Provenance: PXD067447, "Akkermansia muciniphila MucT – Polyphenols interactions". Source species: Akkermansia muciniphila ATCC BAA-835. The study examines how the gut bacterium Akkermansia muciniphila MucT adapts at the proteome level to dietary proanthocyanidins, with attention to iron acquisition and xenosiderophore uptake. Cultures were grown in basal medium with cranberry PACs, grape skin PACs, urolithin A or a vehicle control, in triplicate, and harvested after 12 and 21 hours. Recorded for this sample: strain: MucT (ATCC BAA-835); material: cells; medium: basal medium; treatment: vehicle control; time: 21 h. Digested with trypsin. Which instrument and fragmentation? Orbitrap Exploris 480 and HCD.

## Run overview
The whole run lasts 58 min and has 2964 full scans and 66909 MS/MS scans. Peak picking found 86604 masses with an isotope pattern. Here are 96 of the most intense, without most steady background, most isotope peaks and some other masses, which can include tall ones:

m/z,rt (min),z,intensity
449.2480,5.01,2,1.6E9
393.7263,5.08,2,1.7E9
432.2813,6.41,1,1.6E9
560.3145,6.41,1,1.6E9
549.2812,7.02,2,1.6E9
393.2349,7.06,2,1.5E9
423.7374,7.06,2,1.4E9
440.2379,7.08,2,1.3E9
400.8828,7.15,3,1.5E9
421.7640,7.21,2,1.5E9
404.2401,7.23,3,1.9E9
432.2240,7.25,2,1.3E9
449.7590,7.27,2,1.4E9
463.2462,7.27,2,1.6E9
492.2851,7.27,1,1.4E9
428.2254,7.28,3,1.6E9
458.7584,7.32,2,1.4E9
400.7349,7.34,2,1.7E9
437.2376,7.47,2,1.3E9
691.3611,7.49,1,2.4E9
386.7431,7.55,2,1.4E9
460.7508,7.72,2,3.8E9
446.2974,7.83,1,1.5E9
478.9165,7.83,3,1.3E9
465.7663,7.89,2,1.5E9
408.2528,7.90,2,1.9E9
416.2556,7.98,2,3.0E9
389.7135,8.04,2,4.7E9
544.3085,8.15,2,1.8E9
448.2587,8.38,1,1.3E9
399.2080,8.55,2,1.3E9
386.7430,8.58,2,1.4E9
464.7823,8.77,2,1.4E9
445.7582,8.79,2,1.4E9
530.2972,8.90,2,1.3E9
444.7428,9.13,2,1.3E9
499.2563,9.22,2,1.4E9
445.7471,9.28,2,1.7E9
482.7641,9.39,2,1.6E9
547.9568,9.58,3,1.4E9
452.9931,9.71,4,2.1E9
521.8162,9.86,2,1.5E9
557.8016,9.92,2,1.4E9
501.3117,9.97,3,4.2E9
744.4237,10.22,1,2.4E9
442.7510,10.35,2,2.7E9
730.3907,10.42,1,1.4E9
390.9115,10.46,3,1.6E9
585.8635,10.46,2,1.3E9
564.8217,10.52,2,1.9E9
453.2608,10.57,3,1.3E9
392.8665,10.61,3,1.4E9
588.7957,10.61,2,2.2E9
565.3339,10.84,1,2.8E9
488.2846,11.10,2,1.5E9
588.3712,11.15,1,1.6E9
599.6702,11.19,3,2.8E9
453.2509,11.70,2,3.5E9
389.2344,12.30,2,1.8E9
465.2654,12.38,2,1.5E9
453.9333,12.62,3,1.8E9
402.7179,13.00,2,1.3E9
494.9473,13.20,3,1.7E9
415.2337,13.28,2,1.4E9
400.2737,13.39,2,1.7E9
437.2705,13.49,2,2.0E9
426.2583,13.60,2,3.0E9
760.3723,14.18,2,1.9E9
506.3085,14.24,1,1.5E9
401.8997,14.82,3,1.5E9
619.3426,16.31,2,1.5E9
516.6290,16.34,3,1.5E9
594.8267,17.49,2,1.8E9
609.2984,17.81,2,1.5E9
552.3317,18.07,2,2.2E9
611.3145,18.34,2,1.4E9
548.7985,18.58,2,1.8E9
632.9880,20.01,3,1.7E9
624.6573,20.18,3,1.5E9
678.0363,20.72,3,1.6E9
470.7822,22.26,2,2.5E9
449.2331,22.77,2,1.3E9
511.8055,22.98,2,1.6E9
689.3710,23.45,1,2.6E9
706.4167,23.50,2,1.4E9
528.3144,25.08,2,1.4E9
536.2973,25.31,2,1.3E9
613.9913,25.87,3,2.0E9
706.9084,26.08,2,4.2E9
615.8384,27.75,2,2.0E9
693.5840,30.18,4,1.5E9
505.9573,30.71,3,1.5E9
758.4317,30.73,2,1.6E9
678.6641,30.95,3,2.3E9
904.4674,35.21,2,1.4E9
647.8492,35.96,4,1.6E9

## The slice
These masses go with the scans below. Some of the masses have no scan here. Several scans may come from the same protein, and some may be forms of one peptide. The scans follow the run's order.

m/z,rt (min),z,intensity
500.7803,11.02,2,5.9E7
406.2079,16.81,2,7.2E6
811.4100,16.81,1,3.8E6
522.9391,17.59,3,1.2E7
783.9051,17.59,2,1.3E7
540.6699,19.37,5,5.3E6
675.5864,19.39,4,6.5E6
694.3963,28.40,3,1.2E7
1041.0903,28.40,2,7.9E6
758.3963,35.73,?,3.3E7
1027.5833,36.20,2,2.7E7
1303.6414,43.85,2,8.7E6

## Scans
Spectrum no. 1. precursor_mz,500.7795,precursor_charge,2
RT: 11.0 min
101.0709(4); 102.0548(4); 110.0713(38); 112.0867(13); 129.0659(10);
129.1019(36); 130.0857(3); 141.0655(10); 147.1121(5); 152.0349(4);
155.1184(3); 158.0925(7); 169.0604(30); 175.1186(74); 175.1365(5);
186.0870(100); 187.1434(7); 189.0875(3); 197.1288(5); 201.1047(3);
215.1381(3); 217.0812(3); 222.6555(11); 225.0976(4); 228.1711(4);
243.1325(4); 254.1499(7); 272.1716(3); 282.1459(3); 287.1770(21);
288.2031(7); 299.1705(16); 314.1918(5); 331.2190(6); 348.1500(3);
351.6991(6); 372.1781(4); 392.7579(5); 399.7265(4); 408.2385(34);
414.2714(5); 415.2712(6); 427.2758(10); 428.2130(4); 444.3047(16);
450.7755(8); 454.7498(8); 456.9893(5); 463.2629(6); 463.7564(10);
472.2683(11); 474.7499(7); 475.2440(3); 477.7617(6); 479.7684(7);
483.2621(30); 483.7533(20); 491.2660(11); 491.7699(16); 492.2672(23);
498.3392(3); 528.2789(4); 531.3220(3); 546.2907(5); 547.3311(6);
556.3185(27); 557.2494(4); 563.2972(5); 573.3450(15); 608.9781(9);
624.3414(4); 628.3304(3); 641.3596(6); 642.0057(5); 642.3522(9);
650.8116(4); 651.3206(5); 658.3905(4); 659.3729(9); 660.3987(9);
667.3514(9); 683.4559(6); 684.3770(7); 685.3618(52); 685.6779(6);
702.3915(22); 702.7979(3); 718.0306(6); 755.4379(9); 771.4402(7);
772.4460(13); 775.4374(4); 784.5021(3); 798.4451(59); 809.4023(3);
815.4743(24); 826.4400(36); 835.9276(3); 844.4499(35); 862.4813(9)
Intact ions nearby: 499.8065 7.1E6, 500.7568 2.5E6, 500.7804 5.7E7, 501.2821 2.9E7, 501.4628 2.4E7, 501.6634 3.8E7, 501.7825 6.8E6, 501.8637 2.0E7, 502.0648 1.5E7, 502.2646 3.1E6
Best match: GQLEEIRR
Estimated probability: 0.99
Lower-ranked matches: none in contention
Identified fragments:
175.1186 y1+
331.2190 y2+
444.3047 y3+
573.3450 y4+
287.1770 y4++
702.3915 y5+
351.6991 y5++
815.4743 y6+
408.2385 y6++
472.2683 y7++
186.0870 b2+
299.1705 b3+
428.2130 b4+
826.4400 b7+
314.1918 y2-NH3+
427.2758 y3-NH3+
556.3185 y4-NH3+
684.3770 y5-H2O+
685.3618 y5-NH3+
798.4451 y6-NH3+
399.7265 y6-NH3++
463.2629 y7-H2O++
463.7564 y7-NH3++
169.0604 b2-NH3+
282.1459 b3-NH3+
158.0925 a2+
491.7699 prec-H2O++
492.2672 prec-NH3++
215.1381 LE-CO internal
243.1325 LE internal
372.1781 LEE internal
528.2789 EEIR internal
101.0709 Imm-Q
102.0548 Imm-E
112.0867 Imm-R-NH3

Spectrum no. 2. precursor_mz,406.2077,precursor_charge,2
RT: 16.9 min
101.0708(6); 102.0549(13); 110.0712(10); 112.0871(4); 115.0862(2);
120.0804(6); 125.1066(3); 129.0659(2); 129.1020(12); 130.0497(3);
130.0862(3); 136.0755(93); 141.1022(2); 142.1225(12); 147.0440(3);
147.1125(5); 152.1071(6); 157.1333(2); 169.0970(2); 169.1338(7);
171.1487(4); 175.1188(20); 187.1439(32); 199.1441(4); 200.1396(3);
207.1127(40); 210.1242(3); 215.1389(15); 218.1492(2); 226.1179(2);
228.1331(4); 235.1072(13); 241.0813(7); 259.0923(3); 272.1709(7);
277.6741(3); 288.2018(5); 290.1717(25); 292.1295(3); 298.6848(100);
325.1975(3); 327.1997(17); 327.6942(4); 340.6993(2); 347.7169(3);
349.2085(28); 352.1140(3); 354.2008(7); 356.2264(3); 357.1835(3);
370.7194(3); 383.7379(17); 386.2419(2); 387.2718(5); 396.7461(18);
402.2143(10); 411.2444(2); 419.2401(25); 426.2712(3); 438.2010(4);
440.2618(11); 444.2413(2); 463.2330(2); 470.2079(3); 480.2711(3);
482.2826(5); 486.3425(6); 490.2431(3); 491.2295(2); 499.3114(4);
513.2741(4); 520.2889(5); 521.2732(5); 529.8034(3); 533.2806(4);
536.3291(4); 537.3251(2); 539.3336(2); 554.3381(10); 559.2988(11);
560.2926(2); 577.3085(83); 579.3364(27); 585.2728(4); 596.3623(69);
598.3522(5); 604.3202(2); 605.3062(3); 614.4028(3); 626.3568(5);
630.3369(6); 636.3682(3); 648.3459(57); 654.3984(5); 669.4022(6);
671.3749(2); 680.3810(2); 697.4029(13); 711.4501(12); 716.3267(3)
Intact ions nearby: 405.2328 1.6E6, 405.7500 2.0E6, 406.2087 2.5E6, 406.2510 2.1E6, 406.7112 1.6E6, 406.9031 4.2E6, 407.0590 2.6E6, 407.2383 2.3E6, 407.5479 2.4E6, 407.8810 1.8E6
Best match: YAGTPFR
Estimated probability: 0.99
Lower-ranked matches: none in contention
Identified fragments:
175.1188 y1+
419.2401 y3+
520.2889 y4+
577.3085 y5+
648.3459 y6+
235.1072 b2+
292.1295 b3+
402.2143 y3-NH3+
559.2988 y5-H2O+
630.3369 y6-H2O+
207.1127 a2+
112.0871 Imm-R-NH3
120.0804 Imm-F
136.0755 Imm-Y

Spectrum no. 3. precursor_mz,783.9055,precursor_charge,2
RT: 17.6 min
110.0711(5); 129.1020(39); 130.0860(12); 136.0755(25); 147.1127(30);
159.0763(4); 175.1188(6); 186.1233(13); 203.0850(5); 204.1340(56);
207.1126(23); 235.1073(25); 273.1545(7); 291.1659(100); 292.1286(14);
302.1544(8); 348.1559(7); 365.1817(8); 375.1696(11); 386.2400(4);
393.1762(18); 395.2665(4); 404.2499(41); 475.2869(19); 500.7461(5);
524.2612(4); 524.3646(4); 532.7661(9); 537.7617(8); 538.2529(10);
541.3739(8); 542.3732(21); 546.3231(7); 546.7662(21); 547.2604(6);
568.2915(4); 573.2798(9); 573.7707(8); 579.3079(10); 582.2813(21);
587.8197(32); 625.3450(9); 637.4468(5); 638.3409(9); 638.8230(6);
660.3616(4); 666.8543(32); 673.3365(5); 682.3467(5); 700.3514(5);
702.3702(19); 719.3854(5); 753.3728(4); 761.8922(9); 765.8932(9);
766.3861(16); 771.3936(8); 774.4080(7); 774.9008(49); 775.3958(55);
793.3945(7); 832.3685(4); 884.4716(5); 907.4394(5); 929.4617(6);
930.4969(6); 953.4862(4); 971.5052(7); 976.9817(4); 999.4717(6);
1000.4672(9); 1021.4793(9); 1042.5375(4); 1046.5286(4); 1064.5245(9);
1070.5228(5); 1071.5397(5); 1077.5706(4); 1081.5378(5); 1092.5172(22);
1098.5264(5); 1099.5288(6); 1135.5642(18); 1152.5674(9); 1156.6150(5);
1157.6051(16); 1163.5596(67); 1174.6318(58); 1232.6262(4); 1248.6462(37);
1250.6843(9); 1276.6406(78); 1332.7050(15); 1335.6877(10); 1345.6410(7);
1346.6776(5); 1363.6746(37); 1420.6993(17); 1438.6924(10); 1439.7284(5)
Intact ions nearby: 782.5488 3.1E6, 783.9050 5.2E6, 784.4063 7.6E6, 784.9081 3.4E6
Relative to scan 2, this peptide measures about 755.40 Da heavier. Recurring here: that scan's b2+ and b3+. Shifted by that mass: scan 2's y3+ to 1174.6318 (y11+ here), y5+ to 1332.7050 (y13+ here).
Best match: YAGTPFRNNAALSGK
Estimated probability: 0.99
Lower-ranked matches: none in contention
Identified fragments:
147.1127 y1+
204.1340 y2+
291.1659 y3+
404.2499 y4+
475.2869 y5+
546.3231 y6+
660.3616 y7+
774.4080 y8+
1077.5706 y10+
1174.6318 y11+
587.8197 y11++
638.3409 y12++
1332.7050 y13+
666.8543 y13++
702.3702 y14++
235.1073 b2+
292.1286 b3+
393.1762 b4+
793.3945 b7+
907.4394 b8+
1021.4793 b9+
1092.5172 b10+
546.7662 b10++
1163.5596 b11+
582.2813 b11++
1276.6406 b12+
638.8230 b12++
1363.6746 b13+
682.3467 b13++
1420.6993 b14+
129.1020 y1-H2O+
130.0860 y1-NH3+
186.1233 y2-H2O+
273.1545 y3-H2O+
386.2400 y4-H2O+
1156.6150 y11-H2O+
1157.6051 y11-NH3+
579.3079 y11-NH3++
375.1696 b4-H2O+
537.7617 b10-H2O++
538.2529 b10-NH3++
573.2798 b11-H2O++
573.7707 b11-NH3++
673.3365 b13-H2O++
207.1126 a2+
365.1817 a4+
1064.5245 a10+
1135.5642 a11+
1248.6462 a12+
774.9008 prec-H2O++
775.3958 prec-NH3++
159.0763 GT internal
700.3514 PFRNNA internal
136.0755 Imm-Y

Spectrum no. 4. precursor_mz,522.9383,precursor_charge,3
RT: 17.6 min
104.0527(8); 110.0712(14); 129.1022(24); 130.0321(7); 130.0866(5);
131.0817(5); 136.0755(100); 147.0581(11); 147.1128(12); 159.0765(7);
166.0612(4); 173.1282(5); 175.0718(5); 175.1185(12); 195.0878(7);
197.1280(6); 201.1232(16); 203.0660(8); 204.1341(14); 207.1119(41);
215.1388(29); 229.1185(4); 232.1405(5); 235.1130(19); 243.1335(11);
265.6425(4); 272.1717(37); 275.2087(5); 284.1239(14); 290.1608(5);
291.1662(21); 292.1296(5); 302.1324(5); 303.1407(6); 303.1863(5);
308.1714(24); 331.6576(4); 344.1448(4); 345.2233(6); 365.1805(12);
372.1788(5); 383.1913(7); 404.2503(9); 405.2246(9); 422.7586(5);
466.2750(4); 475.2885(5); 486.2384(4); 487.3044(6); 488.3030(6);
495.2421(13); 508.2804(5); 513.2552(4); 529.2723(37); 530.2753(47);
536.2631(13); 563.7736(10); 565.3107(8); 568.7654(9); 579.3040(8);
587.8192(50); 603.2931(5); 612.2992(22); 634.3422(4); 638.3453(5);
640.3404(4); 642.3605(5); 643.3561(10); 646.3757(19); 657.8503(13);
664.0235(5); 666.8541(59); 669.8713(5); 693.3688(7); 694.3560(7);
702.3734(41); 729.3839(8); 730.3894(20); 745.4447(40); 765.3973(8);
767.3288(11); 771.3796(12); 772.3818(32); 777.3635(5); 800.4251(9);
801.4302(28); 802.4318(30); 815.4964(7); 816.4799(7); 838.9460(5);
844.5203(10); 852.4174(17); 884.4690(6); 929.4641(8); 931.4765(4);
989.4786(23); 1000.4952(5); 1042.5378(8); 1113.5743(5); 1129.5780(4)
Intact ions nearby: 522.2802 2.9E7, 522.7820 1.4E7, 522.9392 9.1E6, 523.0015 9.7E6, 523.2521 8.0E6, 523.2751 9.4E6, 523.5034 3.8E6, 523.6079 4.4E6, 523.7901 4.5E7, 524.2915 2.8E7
The same neutral mass as scan 3, at another charge and at about the same time. Shared peaks include that scan's y2+, y3+, y4+, y5+, y11++, y12++, y13++ and y14++.
Best match: YAGTPFRNNAALSGK
Estimated probability: 0.99
Lower-ranked matches: none in contention
Identified fragments:
147.1128 y1+
204.1341 y2+
291.1662 y3+
404.2503 y4+
475.2885 y5+
587.8192 y11++
638.3453 y12++
666.8541 y13++
702.3734 y14++
292.1296 b3+
129.1022 y1-H2O+
130.0866 y1-NH3+
642.3605 y7-H2O+
579.3040 y11-NH3++
657.8503 y13-H2O++
693.3688 y14-H2O++
207.1119 a2+
136.0755 Imm-Y

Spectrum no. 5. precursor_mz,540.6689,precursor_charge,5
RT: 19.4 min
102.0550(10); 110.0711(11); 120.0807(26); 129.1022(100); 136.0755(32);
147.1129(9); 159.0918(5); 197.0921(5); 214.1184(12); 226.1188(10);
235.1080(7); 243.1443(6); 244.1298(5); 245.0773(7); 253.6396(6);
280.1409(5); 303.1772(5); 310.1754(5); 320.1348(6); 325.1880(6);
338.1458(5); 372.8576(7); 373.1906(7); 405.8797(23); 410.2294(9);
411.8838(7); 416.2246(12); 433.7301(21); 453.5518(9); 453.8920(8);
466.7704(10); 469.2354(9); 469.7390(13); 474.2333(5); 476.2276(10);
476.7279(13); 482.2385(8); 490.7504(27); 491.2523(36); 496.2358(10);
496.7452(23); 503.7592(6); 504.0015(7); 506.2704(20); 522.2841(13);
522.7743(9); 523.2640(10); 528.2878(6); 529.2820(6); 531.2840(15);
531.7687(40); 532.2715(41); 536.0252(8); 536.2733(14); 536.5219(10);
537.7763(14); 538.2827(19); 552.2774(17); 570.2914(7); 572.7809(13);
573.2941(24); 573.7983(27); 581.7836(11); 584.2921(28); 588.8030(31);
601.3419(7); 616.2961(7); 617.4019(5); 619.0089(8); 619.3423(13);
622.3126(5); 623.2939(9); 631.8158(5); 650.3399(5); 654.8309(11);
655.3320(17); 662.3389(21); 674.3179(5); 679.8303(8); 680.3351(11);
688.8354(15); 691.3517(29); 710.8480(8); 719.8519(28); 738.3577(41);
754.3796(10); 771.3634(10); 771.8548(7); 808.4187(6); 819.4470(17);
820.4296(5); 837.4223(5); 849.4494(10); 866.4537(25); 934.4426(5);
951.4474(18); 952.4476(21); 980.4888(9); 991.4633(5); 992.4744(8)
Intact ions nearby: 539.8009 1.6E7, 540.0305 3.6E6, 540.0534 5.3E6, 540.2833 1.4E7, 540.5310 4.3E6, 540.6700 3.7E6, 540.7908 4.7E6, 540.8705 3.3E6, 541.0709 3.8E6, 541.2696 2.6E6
Best match: EAHAPRDKDAAVDFDEIKGQPYAR
Estimated probability: 0.90
Lower-ranked matches: none in contention
Identified fragments:
506.2704 y4+
253.6396 y4++
691.3517 y6+
819.4470 y7+
410.2294 y7++
466.7704 y8++
531.2840 y9++
588.8030 y10++
719.8519 y12++
338.1458 b3+
662.3389 b6+
581.7836 b11++
688.8354 b13++
674.3179 y6-NH3+
522.2841 y9-H2O++
522.7743 y9-NH3++
710.8480 y12-H2O++
320.1348 b3-H2O+
572.7809 b11-H2O++
622.3126 b12-H2O++
679.8303 b13-H2O++
102.0550 a1+
280.1409 AHA internal
110.0711 Imm-H
120.0807 Imm-F
136.0755 Imm-Y
680.3351 b13-H2O++ M+1

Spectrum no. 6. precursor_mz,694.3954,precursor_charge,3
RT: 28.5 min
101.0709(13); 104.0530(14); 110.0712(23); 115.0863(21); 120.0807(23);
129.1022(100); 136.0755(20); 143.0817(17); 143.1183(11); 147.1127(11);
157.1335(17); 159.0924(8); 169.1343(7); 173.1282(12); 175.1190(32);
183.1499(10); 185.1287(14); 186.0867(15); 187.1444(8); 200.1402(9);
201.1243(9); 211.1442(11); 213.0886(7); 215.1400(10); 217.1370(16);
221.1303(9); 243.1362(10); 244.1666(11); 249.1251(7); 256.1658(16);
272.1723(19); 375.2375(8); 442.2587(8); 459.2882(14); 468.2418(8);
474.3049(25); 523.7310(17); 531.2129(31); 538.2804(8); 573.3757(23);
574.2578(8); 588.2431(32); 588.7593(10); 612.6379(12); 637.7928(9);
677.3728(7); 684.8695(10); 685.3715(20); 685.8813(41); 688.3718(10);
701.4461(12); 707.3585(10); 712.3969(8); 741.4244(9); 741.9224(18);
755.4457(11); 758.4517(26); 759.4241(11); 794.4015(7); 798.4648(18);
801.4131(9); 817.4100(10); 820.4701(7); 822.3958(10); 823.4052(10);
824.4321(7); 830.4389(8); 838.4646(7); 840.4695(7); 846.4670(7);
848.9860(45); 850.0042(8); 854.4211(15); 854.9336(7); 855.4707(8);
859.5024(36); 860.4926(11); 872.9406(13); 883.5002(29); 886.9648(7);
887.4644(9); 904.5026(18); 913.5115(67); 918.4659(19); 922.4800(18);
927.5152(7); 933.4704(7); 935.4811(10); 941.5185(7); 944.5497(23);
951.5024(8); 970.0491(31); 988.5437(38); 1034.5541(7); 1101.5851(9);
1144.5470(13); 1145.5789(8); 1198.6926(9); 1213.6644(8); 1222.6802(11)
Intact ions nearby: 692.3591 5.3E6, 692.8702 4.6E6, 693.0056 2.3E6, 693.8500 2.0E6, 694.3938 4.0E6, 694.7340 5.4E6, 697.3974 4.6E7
Best match: AALETLRQPLETGQVVISR
Estimated probability: 0.99
Lower-ranked matches: none in contention
Identified fragments:
175.1190 y1+
375.2375 y3+
474.3049 y4+
573.3757 y5+
758.4517 y7+
859.5024 y8+
988.5437 y9+
1198.6926 y11+
741.9224 y13++
798.4648 y14++
848.9860 y15++
913.5115 y16++
970.0491 y17++
143.0817 b2+
256.1658 b3+
755.4457 b7+
883.5002 b8+
442.2587 b8++
1222.6802 b11+
741.4244 y7-NH3+
840.4695 y15-NH3++
904.5026 y16-H2O++
468.2418 b5-H2O+
115.0863 a2+
101.0709 Imm-Q

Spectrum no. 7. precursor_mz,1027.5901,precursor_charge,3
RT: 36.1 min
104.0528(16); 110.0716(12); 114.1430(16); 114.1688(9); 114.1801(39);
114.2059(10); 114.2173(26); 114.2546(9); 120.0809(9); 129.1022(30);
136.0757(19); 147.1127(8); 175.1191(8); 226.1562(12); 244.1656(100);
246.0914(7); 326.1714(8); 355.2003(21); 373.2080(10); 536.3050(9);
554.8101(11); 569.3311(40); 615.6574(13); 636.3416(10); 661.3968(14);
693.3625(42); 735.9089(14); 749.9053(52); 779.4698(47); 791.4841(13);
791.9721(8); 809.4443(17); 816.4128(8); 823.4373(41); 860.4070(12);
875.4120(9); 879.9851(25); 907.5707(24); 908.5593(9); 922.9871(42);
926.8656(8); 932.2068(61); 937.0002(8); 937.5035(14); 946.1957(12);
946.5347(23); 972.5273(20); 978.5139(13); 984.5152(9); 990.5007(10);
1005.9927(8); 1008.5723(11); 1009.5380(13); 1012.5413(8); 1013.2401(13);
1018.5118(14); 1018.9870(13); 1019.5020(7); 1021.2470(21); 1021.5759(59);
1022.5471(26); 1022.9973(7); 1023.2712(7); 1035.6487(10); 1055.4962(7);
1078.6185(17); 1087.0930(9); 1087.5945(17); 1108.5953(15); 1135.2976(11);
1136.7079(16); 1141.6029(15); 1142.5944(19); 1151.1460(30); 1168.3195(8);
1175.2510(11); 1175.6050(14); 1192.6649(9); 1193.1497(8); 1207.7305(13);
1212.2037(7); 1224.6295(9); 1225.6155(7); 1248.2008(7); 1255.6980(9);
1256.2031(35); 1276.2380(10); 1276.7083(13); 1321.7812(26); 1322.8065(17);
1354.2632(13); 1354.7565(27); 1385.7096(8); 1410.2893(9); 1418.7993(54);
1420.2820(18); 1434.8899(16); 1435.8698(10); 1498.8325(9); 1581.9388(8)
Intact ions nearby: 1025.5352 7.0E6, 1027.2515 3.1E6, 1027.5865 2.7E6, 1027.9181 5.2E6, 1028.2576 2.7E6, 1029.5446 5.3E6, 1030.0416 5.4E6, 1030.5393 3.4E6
Best match: unidentified
Part of the spectrum fits: LGDKRPAAEAVYNLFINATKKPLPVEPK, 3+, precursor 1027.25. Ions: y1+ 147.1127, y2+ 244.1656, y3+ 373.2080, y5+ 569.3311, y7+ 779.4698, b10+ 1009.5380, y10+ 1136.7079, y12+ 1321.7812, b13+ 1385.7096, y14+ 1581.9388

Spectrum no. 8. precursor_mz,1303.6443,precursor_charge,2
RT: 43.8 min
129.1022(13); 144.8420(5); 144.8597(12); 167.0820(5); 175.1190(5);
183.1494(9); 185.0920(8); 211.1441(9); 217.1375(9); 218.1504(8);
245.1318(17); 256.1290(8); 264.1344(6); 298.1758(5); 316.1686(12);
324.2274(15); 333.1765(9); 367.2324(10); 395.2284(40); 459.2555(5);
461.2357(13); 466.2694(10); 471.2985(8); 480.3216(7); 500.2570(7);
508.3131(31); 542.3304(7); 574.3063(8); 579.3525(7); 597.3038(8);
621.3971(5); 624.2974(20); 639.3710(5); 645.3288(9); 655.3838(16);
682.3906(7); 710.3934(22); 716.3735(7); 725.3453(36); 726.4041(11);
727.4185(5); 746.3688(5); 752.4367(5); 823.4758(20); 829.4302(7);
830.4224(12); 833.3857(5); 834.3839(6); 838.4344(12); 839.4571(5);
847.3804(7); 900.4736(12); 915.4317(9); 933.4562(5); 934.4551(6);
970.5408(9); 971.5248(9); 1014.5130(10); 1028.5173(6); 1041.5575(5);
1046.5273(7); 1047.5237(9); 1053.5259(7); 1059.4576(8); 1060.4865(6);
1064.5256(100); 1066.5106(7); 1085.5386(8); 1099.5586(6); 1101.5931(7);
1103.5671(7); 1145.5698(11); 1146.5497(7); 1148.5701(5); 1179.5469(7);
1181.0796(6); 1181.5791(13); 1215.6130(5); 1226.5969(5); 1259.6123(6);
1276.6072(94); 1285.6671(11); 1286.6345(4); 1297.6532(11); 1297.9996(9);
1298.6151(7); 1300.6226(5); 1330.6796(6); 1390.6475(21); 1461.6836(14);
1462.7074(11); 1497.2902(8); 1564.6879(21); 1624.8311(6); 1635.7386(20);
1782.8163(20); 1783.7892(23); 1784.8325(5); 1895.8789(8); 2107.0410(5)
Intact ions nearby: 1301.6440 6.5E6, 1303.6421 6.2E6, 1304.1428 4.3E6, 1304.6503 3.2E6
Best match: unidentified

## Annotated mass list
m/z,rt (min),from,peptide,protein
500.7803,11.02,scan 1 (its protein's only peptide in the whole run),GQLEEIRR,Uncharacterized protein (B2UNC6) (rests on one peptide)
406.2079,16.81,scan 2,YAGTPFR,"Mg chelatase, subunit ChlI (B2UQ87)"
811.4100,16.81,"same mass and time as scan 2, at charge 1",YAGTPFR,"Mg chelatase, subunit ChlI (B2UQ87)"
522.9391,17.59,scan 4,YAGTPFRNNAALSGK,"Mg chelatase, subunit ChlI (B2UQ87)"
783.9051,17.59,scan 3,YAGTPFRNNAALSGK,"Mg chelatase, subunit ChlI (B2UQ87)"
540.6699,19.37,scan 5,EAHAPRDKDAAVDFDEIKGQPYAR,"Mg chelatase, subunit ChlI (B2UQ87)"
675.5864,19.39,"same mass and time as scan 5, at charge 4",EAHAPRDKDAAVDFDEIKGQPYAR,"Mg chelatase, subunit ChlI (B2UQ87)"
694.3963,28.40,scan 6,AALETLRQPLETGQVVISR,"Mg chelatase, subunit ChlI (B2UQ87)"
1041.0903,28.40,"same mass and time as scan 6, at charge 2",AALETLRQPLETGQVVISR,"Mg chelatase, subunit ChlI (B2UQ87)"
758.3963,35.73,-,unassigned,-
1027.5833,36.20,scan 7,unassigned,-
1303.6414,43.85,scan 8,unassigned,-

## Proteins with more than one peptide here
- Scans 2, 3, 4, 5 and 6: 4 peptides of Mg chelatase, subunit ChlI (Amuc_0788, B2UQ87). These scans cover residues 182-205, 315-333 and 428-442 of its 511 residues.